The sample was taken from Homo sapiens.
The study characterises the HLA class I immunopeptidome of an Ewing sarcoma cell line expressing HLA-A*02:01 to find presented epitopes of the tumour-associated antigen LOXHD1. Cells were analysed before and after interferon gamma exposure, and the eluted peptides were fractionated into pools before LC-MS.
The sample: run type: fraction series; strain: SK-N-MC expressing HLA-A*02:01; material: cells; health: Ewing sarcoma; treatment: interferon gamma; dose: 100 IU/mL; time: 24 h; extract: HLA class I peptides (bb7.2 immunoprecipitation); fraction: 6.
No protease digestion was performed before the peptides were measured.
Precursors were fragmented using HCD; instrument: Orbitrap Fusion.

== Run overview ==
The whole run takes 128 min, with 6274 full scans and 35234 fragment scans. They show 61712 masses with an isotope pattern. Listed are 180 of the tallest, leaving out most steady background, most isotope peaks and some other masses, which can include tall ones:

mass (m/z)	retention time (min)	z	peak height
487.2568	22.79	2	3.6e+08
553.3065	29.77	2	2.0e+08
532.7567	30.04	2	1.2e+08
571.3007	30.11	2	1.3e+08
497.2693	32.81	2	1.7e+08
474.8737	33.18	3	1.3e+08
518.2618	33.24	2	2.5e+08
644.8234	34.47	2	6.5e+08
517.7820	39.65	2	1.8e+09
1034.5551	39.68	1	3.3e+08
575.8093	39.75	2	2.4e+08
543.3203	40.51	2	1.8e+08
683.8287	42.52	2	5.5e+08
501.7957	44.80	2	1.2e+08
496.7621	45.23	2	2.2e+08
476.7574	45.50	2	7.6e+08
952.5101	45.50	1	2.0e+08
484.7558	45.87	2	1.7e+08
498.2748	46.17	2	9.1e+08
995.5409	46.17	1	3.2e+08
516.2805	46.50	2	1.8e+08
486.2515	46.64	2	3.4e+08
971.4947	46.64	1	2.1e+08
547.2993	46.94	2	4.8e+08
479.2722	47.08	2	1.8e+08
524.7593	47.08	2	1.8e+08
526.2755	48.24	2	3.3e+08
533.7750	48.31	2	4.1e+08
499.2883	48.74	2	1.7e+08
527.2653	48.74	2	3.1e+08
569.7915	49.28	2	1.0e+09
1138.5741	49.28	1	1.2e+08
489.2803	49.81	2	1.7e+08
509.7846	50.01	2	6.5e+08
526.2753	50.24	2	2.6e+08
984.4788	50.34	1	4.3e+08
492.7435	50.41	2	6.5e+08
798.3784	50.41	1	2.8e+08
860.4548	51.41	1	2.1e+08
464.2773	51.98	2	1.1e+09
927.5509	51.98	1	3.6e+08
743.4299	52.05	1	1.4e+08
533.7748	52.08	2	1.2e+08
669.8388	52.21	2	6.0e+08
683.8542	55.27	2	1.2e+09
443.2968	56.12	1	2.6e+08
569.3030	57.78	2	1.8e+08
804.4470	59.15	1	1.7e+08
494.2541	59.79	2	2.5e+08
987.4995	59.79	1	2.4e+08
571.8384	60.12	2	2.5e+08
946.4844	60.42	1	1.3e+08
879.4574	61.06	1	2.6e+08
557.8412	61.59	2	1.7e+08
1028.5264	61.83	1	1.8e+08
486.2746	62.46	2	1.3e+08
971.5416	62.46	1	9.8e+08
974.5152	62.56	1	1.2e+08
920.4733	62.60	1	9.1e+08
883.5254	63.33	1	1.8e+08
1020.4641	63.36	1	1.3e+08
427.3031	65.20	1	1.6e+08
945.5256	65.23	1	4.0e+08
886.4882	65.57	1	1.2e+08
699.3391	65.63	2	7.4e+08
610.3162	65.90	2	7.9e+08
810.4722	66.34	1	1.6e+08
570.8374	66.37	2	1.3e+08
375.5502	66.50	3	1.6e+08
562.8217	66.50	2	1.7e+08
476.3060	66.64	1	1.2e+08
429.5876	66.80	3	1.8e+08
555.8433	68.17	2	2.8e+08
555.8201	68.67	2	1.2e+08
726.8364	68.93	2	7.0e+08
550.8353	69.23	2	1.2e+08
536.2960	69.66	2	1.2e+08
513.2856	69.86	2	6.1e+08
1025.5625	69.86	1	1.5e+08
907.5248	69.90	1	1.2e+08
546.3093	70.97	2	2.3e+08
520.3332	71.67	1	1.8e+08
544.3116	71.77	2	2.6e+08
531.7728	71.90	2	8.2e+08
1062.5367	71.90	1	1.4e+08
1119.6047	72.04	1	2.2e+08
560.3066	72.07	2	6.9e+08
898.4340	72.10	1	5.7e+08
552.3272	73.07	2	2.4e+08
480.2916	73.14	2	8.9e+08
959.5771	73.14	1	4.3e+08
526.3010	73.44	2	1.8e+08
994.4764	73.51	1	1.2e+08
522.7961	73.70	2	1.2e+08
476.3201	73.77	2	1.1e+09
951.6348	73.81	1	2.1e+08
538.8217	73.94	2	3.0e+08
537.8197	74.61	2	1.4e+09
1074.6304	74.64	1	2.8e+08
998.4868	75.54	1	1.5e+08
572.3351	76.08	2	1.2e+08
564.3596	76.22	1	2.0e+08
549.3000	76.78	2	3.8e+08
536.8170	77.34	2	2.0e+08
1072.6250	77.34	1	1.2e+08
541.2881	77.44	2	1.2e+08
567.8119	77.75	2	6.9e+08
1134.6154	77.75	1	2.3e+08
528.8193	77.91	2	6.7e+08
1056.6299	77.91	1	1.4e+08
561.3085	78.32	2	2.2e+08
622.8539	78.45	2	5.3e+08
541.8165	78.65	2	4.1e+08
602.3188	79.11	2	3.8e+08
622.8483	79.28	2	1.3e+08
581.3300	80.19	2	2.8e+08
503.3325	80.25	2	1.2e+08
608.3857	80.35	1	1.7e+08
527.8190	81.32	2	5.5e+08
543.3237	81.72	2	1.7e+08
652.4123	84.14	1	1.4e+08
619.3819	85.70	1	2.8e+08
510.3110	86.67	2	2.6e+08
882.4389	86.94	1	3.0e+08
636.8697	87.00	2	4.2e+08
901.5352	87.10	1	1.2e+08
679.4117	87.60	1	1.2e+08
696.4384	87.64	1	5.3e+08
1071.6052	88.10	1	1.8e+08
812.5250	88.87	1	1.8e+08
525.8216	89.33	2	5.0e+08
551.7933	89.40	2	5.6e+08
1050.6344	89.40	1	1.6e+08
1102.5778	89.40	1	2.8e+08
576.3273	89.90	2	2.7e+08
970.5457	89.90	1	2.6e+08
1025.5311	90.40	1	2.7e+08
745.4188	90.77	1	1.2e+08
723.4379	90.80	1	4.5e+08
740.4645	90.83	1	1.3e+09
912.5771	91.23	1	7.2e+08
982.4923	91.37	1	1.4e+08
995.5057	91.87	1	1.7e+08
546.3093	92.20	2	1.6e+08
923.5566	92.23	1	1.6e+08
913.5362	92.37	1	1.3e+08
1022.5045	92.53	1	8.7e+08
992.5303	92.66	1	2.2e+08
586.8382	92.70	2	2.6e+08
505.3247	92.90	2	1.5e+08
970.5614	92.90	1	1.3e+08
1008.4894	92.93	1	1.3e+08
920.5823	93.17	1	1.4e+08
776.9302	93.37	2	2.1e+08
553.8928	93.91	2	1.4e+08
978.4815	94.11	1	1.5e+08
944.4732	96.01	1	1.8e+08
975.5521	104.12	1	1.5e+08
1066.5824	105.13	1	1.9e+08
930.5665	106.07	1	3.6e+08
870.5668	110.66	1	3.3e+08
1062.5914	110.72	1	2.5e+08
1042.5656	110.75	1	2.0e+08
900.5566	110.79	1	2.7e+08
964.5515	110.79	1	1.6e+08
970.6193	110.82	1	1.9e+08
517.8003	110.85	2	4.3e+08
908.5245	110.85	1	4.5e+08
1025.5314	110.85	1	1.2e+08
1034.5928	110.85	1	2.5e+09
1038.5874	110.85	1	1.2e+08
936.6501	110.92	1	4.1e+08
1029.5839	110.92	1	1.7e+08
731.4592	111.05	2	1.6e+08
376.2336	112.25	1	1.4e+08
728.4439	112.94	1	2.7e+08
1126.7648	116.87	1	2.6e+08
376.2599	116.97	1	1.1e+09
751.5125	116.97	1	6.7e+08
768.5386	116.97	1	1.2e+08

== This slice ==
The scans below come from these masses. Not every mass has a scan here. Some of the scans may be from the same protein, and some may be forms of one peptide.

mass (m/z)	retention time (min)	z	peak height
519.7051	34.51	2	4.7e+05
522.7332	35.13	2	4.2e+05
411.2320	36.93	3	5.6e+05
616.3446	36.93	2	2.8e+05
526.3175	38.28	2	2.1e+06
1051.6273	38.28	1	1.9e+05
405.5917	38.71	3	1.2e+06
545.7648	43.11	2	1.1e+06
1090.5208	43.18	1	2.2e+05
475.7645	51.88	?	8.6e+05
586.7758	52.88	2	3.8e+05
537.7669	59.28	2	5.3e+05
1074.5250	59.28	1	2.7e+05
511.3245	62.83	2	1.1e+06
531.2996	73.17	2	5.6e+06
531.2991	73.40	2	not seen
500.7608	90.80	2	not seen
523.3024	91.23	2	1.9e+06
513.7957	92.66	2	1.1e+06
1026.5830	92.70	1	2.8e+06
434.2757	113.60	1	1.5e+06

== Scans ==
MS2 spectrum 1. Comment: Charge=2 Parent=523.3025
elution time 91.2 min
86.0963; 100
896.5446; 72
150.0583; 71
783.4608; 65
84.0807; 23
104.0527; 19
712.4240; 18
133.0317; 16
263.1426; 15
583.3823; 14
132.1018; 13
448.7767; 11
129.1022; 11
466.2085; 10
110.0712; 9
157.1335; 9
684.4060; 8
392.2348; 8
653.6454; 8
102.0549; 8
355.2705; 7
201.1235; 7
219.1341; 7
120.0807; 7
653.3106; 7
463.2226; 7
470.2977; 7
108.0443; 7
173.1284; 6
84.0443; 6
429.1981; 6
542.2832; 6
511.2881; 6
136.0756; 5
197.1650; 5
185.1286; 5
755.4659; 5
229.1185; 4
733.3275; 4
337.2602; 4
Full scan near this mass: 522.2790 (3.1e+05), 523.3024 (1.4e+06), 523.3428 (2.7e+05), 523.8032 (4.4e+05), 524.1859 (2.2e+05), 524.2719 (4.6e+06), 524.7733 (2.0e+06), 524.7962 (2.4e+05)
ID: KLIDIEALM (prob. 98%)
Source protein: Shugoshin 2 (SGO2, Q562F6)
Peak identities: 84.0443: Imm-E-H2O | 84.0807: Imm-K-NH3 | 86.0963: Imm-L/I | 102.0549: Imm-E | 104.0527: Imm-M | 150.0583: y1 | 157.1335: int. AL-CO | 185.1286: int. AL | 201.1235: int. ID-CO | 229.1185: int. ID | 263.1426: y2 | 337.2602: b3-H2O | 355.2705: b3 | 392.2348: b7++ | 429.1981: int. DIEA | 448.7767: b8++ | 463.2226: y4 | 470.2977: b4 | 583.3823: b5 | 712.4240: b6 | 755.4659: a7 | 783.4608: b7 | 896.5446: b8

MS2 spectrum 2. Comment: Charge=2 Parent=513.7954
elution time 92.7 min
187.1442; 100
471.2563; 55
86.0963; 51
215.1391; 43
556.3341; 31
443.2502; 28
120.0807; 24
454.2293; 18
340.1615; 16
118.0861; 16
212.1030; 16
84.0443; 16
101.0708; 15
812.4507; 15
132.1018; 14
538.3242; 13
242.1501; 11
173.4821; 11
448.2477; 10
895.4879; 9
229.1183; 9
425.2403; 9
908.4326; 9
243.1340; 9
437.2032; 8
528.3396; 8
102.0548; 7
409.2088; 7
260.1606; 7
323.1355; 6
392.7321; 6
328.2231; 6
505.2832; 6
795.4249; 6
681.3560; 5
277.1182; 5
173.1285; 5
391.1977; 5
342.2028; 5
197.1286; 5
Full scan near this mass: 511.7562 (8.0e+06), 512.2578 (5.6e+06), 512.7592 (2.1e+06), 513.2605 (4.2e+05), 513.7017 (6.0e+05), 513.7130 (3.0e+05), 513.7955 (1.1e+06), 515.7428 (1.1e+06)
ID: TILDIPNQL (prob. 99%)
Source protein: Helicase MOV-10 (MOV10, Q9HCE1)
Peak identities: 84.0443: Imm-Q-NH3 | 86.0963: Imm-L/I | 101.0708: Imm-Q | 132.1018: y1 | 187.1442: a2 | 197.1286: b2-H2O | 212.1030: int. PN | 215.1391: b2 | 229.1183: int. LD | 242.1501: y2-H2O | 243.1340: y2-NH3 | 260.1606: y2 | 328.2231: b3 | 340.1615: int. PNQ | 342.2028: int. ILD | 425.2403: b4-H2O | 443.2502: b4 | 454.2293: y4-NH3 | 471.2563: y4 | 505.2832: precursor-NH3++ | 528.3396: a5 | 538.3242: b5-H2O | 556.3341: b5 | 681.3560: y6-H2O | 795.4249: y7-NH3 | 812.4507: y7 | 895.4879: b8

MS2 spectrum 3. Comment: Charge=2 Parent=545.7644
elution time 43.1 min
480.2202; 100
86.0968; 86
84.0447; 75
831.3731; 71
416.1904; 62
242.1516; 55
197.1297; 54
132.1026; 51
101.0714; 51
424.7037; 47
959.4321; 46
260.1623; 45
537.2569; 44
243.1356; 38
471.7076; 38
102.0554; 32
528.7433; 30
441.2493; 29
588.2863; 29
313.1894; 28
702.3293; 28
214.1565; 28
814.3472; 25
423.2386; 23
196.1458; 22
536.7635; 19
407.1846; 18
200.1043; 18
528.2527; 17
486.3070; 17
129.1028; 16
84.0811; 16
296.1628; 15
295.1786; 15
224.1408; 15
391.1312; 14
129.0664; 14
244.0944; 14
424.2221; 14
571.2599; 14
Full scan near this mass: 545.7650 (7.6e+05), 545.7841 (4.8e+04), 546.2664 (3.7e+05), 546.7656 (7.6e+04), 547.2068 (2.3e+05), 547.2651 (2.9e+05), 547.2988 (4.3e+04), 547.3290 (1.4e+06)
ID: QLAQM(ox)NEQL (prob. 99%)
Source protein: Shugoshin 2 (SGO2, Q562F6)
Peak identities: 84.0447: Imm-E-H2O | 86.0968: Imm-L/I | 101.0714: a1 | 102.0554: Imm-E | 132.1026: y1 | 200.1043: int. AQ | 214.1565: a2 | 224.1408: b2-H2O | 242.1516: b2 | 243.1356: y2-NH3 | 244.0944: int. NE | 260.1623: y2 | 295.1786: b3-H2O | 296.1628: b3-NH3 | 313.1894: b3 | 391.1312: int. M(ox)NE | 423.2386: b4-H2O | 424.2221: b4-NH3 | 441.2493: b4 | 536.7635: precursor-H2O++ | 537.2569: precursor-NH3++ | 571.2599: b5-NH3 | 588.2863: b5 | 702.3293: b6 | 814.3472: b7-NH3 | 831.3731: b7 | 959.4321: b8

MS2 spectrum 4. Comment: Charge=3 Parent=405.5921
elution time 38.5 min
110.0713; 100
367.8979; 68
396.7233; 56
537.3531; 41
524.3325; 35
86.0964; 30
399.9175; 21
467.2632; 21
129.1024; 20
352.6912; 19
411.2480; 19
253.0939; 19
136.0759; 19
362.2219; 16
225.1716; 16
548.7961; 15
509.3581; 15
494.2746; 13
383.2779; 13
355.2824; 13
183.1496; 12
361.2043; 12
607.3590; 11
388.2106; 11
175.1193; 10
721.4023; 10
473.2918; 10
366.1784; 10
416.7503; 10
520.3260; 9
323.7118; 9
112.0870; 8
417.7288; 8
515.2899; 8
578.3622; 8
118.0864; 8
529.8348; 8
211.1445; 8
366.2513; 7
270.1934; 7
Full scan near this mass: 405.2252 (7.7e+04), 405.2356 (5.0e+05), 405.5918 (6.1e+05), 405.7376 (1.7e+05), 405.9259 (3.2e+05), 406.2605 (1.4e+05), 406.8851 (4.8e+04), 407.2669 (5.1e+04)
ID: RLLPGHPRRL (prob. 90%)
Source protein: Structural maintenance of chromosomes flexible hinge domain-containing protein 1 (SMCHD1, A6NHR9)
Peak identities: 86.0964: Imm-L/I | 110.0713: Imm-H | 112.0870: Imm-R-NH3 | 183.1496: int. LP-CO | 211.1445: int. LP | 270.1934: b2 | 355.2824: a3 | 366.2513: b3-NH3 | 383.2779: b3 | 399.9175: precursor-NH3+++ | 416.7503: y7++ | 473.2918: y8++ | 509.3581: a5 | 520.3260: b5-NH3 | 524.3325: y4-NH3 | 529.8348: y9++ | 537.3531: b5

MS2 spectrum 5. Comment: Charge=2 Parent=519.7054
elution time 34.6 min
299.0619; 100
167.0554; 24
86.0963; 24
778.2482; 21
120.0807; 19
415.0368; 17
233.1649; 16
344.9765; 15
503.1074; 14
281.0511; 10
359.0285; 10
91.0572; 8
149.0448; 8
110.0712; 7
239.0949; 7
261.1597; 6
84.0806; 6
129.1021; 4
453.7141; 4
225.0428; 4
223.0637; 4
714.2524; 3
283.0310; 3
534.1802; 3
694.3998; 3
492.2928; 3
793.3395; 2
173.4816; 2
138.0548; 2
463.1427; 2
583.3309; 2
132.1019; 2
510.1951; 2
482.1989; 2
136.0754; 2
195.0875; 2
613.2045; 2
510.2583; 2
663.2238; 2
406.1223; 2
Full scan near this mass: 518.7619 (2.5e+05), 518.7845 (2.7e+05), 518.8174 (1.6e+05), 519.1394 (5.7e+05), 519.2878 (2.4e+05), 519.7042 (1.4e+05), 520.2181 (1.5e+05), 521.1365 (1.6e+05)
ID: FIDEAGHCM(ox) (prob. 99%)
Source protein: Helicase MOV-10 (MOV10, Q9HCE1)
Peak identities: 86.0963: Imm-L/I | 110.0712: Imm-H | 120.0807: Imm-F | 233.1649: a2 | 261.1597: b2 | 406.1223: y3 | 463.1427: y4 | 534.1802: y5 | 663.2238: y6 | 714.2524: y7-CH4SO | 778.2482: y7

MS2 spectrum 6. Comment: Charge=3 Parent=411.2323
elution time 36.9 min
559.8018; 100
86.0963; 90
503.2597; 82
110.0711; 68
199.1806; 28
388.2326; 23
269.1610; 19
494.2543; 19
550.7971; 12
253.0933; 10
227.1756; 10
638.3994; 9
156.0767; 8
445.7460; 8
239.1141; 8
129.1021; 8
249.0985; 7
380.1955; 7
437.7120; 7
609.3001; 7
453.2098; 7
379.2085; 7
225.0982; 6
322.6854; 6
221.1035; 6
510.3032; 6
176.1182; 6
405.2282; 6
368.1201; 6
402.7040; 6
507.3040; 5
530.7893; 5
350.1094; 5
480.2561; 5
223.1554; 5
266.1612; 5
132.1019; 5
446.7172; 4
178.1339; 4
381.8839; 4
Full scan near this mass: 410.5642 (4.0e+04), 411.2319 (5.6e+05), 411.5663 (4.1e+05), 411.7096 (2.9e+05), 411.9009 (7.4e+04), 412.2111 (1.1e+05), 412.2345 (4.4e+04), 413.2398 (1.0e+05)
ID: ILDDHKIQHL (prob. 99%)
Source protein: Probable ATP-dependent RNA helicase DDX28 (DDX28, Q9NUL7)
Peak identities: 86.0963: Imm-L/I | 110.0711: Imm-H | 132.1019: y1 | 199.1806: a2 | 225.0982: int. DH-CO | 227.1756: b2 | 253.0933: int. DH | 266.1612: int. HK | 269.1610: y2 | 368.1201: int. DDH | 379.2085: y3-H2O | 380.1955: y3-NH3 | 388.2326: y6++ | 405.2282: precursor-H2O+++ | 445.7460: y7++ | 494.2543: y8-H2O++ | 503.2597: y8++ | 507.3040: int. HKIQ | 510.3032: y4 | 550.7971: b9++ | 559.8018: y9++ | 638.3994: y5

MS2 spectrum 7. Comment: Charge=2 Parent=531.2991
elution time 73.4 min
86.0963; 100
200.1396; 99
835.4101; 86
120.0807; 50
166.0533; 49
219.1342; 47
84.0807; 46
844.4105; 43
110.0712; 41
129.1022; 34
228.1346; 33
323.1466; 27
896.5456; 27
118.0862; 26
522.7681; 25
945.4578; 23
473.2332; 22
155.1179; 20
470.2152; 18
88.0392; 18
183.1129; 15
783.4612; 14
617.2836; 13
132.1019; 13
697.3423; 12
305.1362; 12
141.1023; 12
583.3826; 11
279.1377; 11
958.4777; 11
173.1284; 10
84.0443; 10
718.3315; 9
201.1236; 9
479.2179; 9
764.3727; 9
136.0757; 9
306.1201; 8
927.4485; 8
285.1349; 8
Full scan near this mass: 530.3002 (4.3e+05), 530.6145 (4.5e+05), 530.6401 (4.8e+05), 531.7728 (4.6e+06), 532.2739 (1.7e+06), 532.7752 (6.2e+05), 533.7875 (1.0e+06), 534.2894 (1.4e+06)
Compared with scan 1, the neutral mass is about 15.99 Da heavier. Shared peaks include that scan's b5, b7 and b8. Moved by the same mass: scan 1's y1 to 166.0533, y2 to 279.1377, y4 to 479.2179.
ID: KLIDIEALM(ox) (prob. 80%); else VLKELEALM(ox) (prob. 10%)
The fragments do not clearly separate these candidates.
Source protein: Shugoshin 2 (SGO2, Q562F6), if the peptide is right
Peak identities (first sequence): 84.0443: Imm-E-H2O | 84.0807: Imm-K-NH3 | 86.0963: Imm-L/I | 88.0392: Imm-D | 166.0533: y1 | 279.1377: y2 | 479.2179: y4 | 583.3826: b5 | 783.4612: b7 | 896.5456: b8
Probably co-isolated: NIANHFFTV (2+), giving 118.0862: y1 | 219.1342: y2 | 228.1346: b2 | 697.3423: b6 | 764.3727: y6 | 835.4101: y7 | 844.4105: b7 | 945.4578: b8

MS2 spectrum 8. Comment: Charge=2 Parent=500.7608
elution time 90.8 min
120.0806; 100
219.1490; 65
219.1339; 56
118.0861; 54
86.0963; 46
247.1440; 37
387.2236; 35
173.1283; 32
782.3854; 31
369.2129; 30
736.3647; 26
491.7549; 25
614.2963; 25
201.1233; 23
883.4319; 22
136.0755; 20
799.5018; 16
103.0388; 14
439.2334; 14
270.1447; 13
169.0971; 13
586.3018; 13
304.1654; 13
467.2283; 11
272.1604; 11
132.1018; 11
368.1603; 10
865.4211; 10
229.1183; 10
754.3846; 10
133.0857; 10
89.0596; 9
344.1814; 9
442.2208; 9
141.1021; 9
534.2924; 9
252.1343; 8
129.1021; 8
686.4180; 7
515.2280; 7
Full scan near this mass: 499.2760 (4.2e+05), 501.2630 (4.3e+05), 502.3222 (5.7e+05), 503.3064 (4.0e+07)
ID: FVGYFPATV (prob. 99%)
Source protein: Helicase MOV-10 (MOV10, Q9HCE1)
Peak identities: 118.0861: y1 | 120.0806: Imm-F | 136.0755: Imm-Y | 141.1021: int. PA-CO | 169.0971: int. PA | 201.1233: y2-H2O | 219.1339: y2 | 219.1490: a2 | 247.1440: b2 | 252.1343: int. PAT-H2O | 270.1447: int. PAT | 272.1604: y3-H2O | 304.1654: b3 | 368.1603: int. GYF | 369.2129: y4-H2O | 387.2236: y4 | 439.2334: a4 | 467.2283: b4 | 491.7549: precursor-H2O++ | 534.2924: y5 | 586.3018: a5 | 614.2963: b5 | 736.3647: y7-H2O | 782.3854: b7 | 865.4211: b8-H2O | 883.4319: b8

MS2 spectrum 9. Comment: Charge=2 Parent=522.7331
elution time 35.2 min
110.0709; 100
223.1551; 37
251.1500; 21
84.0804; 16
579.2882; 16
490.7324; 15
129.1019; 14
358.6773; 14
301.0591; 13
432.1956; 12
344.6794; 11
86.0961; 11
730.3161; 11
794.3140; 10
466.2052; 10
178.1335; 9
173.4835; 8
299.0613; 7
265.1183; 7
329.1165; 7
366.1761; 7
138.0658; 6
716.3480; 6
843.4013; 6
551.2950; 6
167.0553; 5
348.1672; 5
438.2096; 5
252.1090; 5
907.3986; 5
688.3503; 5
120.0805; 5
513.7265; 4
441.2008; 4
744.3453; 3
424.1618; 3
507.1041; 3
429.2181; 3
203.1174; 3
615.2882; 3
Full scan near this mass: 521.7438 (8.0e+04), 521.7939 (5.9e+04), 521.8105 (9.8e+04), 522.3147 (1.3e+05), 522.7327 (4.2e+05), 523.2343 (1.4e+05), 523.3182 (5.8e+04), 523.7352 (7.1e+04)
ID: HIDVGGHM(ox)Y (prob. 99%)
Source protein: BTB/POZ domain-containing protein KCTD15 (KCTD15, Q96SI1) (or a close relative)
Peak identities: 86.0961: Imm-L/I | 110.0709: Imm-H | 223.1551: a2 | 251.1500: b2 | 252.1090: int. GGH | 265.1183: y2-CH4SO | 329.1165: y2 | 348.1672: b3-H2O | 358.6773: b7++ | 366.1761: b3 | 432.1956: b8++ | 490.7324: precursor-CH4SO++ | 513.7265: precursor-H2O++ | 551.2950: a6 | 579.2882: b6 | 615.2882: y6-CH4SO | 688.3503: a7 | 716.3480: b7 | 730.3161: y7-CH4SO | 794.3140: y7 | 843.4013: y8-CH4SO | 907.3986: y8

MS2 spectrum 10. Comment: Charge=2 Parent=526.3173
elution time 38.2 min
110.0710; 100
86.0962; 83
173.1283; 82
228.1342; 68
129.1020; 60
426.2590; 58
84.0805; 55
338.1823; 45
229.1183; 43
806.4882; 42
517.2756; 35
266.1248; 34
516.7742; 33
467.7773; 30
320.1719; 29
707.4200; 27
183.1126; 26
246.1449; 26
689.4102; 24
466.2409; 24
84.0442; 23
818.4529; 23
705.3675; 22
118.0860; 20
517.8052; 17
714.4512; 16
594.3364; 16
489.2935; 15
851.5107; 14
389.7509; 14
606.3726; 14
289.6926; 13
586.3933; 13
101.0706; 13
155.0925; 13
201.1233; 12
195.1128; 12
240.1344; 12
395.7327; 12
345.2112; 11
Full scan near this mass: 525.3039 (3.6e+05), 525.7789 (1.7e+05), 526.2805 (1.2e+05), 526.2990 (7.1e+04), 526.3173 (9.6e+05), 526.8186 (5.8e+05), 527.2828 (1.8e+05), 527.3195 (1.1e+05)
ID: SLHQKLVQV (prob. 99%)
Source protein: Zinc finger protein 780B (ZNF780B, Q9Y6R6)
Peak identities: 84.0442: Imm-Q-NH3 | 84.0805: Imm-K-NH3 | 86.0962: Imm-L/I | 101.0706: Imm-Q | 110.0710: Imm-H | 118.0860: y1 | 173.1283: a2 | 183.1126: b2-H2O | 201.1233: b2 | 228.1342: y2-H2O | 229.1183: y2-NH3 | 246.1449: y2 | 266.1248: int. HQ | 320.1719: b3-H2O | 338.1823: b3 | 345.2112: y3 | 426.2590: y7++ | 466.2409: b4 | 467.7773: b8++ | 517.8052: precursor-NH3++ | 586.3933: y5 | 594.3364: b5 | 689.4102: b6-H2O | 707.4200: b6 | 714.4512: y6 | 806.4882: b7 | 851.5107: y7

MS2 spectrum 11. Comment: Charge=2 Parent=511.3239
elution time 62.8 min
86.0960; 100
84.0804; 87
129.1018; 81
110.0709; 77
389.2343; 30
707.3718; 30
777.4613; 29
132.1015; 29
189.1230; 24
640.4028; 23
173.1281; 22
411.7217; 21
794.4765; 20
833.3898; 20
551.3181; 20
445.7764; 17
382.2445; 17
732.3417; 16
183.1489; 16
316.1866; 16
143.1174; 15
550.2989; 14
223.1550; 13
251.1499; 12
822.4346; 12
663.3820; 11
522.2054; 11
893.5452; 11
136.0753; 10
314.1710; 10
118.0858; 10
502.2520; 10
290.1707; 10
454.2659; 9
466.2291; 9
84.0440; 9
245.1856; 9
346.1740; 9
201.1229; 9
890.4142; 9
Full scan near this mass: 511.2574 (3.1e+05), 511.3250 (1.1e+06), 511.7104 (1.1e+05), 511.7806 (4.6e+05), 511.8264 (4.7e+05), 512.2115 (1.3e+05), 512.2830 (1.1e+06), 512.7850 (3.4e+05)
ID: KVAELVHIL (prob. 99%)
Source protein: Probable ATP-dependent RNA helicase DDX28 (DDX28, Q9NUL7)
Peak identities: 84.0440: Imm-E-H2O | 84.0804: Imm-K-NH3 | 86.0960: Imm-L/I | 110.0709: Imm-H | 132.1015: y1 | 245.1856: y2 | 314.1710: int. AEL | 382.2445: y3 | 389.2343: b7++ | 445.7764: b8++ | 640.4028: b6 | 777.4613: b7 | 794.4765: y7 | 893.5452: y8

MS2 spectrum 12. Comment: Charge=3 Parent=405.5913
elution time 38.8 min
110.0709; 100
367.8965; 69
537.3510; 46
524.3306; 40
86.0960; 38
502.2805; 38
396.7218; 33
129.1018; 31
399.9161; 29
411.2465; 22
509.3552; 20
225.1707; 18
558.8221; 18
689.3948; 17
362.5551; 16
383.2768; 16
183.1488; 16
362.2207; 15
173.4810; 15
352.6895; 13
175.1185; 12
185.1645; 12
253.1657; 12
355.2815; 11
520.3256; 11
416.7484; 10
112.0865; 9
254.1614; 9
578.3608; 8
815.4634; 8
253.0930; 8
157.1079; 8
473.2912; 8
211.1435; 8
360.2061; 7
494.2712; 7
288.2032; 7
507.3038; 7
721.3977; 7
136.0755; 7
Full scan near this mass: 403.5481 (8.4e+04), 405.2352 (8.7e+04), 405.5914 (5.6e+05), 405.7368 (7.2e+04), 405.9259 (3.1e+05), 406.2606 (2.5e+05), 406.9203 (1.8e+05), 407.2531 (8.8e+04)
The same precursor as scan 4 and at about the same time. Recurring here: that scan's b3, b5, y7++ and y8++.
ID: RLLPGHPRRL (prob. 90%)
Source protein: Structural maintenance of chromosomes flexible hinge domain-containing protein 1 (SMCHD1, A6NHR9)
Peak identities: 86.0960: Imm-L/I | 110.0709: Imm-H | 112.0865: Imm-R-NH3 | 183.1488: int. LP-CO | 211.1435: int. LP | 253.1657: b2-NH3 | 254.1614: int. PR | 288.2032: y2 | 355.2815: a3 | 383.2768: b3 | 399.9161: precursor-NH3+++ | 416.7484: y7++ | 473.2912: y8++ | 509.3552: a5 | 520.3256: b5-NH3 | 524.3306: y4-NH3 | 537.3510: b5 | 815.4634: y7-NH3

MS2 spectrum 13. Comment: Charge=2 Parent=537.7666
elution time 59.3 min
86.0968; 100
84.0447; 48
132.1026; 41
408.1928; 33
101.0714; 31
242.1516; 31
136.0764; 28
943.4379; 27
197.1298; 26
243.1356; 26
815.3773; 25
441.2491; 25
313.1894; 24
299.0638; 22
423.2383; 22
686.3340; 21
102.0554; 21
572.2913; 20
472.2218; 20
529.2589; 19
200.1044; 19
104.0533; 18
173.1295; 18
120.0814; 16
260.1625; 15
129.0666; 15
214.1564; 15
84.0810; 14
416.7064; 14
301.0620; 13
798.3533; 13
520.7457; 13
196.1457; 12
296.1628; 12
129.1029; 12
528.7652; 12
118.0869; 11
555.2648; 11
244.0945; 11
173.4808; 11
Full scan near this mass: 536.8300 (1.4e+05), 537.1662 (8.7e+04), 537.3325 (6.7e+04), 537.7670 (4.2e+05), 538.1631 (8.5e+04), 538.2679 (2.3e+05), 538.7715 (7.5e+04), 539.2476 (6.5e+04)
Relative to scan 3, this peptide measures about 16.00 Da lighter. Shared peaks include that scan's b2, b3, b4, y1 and y2. Moved by the same mass: that scan's b5 to 572.2913, b6 to 686.3340, b7 to 815.3773, b8 to 943.4379.
ID: QLAQMNEQL (prob. 99%)
Source protein: Shugoshin 2 (SGO2, Q562F6)
Peak identities: 84.0447: Imm-E-H2O | 86.0968: Imm-L/I | 101.0714: a1 | 102.0554: Imm-E | 104.0533: Imm-M | 132.1026: y1 | 200.1044: int. AQ | 214.1564: a2 | 242.1516: b2 | 243.1356: y2-NH3 | 244.0945: int. NE | 260.1625: y2 | 296.1628: b3-NH3 | 313.1894: b3 | 423.2383: b4-H2O | 441.2491: b4 | 528.7652: precursor-H2O++ | 529.2589: precursor-NH3++ | 555.2648: b5-NH3 | 572.2913: b5 | 686.3340: b6 | 798.3533: b7-NH3 | 815.3773: b7 | 943.4379: b8

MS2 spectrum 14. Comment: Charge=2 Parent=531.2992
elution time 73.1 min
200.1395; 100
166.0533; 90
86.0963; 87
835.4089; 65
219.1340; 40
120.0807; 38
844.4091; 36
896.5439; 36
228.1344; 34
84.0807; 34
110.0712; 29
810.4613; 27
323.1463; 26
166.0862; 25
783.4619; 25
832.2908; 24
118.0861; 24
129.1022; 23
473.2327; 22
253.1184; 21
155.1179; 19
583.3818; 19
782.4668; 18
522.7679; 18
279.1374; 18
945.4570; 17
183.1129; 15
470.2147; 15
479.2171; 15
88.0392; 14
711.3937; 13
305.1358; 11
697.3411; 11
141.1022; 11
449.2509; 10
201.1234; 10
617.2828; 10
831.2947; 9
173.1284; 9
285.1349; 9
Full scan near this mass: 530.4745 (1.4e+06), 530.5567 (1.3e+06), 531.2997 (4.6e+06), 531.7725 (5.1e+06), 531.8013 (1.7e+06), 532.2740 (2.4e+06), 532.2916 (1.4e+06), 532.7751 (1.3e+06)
Against scan 1, this peptide measures about 15.99 Da heavier. The peaks in common include that scan's b5, b7 and b8. Shifted by that mass: scan 1's y1 to 166.0533, y2 to 279.1374, y4 to 479.2171.
ID: KLIDIEALM(ox) (prob. 70%); else VLKELEALM(ox) (prob. 20%)
The fragments do not clearly separate these candidates.
Source protein: Shugoshin 2 (SGO2, Q562F6), if the peptide is right
Peak identities (first sequence): 84.0807: Imm-K-NH3 | 86.0963: Imm-L/I | 88.0392: Imm-D | 166.0533: y1 | 279.1374: y2 | 479.2171: y4 | 583.3818: b5 | 783.4619: b7 | 896.5439: b8
Probably co-isolated: NIANHFFTV (2+), giving 118.0861: y1 | 219.1340: y2 | 228.1344: b2 | 697.3411: b6 | 835.4089: y7 | 844.4091: b7 | 945.4570: b8

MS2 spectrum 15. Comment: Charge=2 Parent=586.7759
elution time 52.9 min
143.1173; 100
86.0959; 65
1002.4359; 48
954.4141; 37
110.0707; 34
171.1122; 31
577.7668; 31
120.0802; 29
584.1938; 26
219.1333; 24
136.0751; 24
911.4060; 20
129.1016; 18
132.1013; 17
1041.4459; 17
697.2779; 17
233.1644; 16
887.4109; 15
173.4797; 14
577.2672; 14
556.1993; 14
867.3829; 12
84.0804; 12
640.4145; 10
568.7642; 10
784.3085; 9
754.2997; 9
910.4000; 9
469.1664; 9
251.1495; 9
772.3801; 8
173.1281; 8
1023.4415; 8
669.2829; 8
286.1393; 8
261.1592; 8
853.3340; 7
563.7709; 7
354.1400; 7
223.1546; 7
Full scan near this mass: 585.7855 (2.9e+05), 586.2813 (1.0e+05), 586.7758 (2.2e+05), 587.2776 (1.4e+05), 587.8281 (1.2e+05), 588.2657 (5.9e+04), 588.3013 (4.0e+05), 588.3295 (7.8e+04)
ID: GLDDSEHISSI (prob. 99%)
Source protein: Shugoshin 2 (SGO2, Q562F6)
Peak identities: 86.0959: Imm-L/I | 110.0707: Imm-H | 132.1013: y1 | 143.1173: a2 | 171.1122: b2 | 219.1333: y2 | 223.1546: int. HI-CO | 251.1495: int. HI | 286.1393: b3 | 354.1400: int. SEH | 469.1664: int. DSEH | 577.7668: precursor-H2O++ | 754.2997: b7 | 772.3801: y7 | 867.3829: b8 | 887.4109: y8 | 954.4141: b9 | 1002.4359: y9 | 1023.4415: b10-H2O | 1041.4459: b10

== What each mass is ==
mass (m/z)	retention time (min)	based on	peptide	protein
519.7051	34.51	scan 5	FIDEAGHCM(ox)	MOV10
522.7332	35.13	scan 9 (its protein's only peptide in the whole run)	HIDVGGHM(ox)Y	KCTD15 (or a close relative) (rests on one peptide)
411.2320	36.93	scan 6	ILDDHKIQHL	DDX28
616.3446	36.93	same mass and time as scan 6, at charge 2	ILDDHKIQHL	DDX28
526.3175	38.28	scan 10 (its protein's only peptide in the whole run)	SLHQKLVQV	ZNF780B (rests on one peptide)
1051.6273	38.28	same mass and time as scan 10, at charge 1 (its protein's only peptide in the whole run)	SLHQKLVQV	ZNF780B (rests on one peptide)
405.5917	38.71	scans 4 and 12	RLLPGHPRRL	SMCHD1
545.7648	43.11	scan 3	QLAQM(ox)NEQL	SGO2
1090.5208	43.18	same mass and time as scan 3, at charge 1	QLAQM(ox)NEQL	SGO2
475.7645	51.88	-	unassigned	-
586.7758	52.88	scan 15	GLDDSEHISSI	SGO2
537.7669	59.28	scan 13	QLAQMNEQL	SGO2
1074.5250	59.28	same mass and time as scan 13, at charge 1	QLAQMNEQL	SGO2
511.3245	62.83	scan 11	KVAELVHIL	DDX28
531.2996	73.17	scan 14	KLIDIEALM(ox) (uncertain)	SGO2, if the peptide is right
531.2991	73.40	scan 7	KLIDIEALM(ox) (uncertain)	SGO2, if the peptide is right
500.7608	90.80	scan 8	FVGYFPATV	MOV10
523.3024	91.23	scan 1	KLIDIEALM	SGO2
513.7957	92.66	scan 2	TILDIPNQL	MOV10
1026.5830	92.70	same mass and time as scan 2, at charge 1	TILDIPNQL	MOV10
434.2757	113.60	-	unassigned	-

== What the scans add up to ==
- Scans 1, 3, 13 and 15: 3 peptides of Shugoshin 2 (SGO2, Q562F6). These scans cover residues 106-114, 218-228 and 456-464 of its 1265 residues. Scans 7 and 14 may belong here too.
- Scans 2, 5 and 8: 3 peptides of Helicase MOV-10 (MOV10, Q9HCE1). These scans cover residues 206-214, 643-651 and 737-745 of its 1003 residues.
- Scans 6 and 11: 2 peptides of Probable ATP-dependent RNA helicase DDX28 (DDX28, Q9NUL7). These scans cover residues 377-385 and 416-425 of its 540 residues.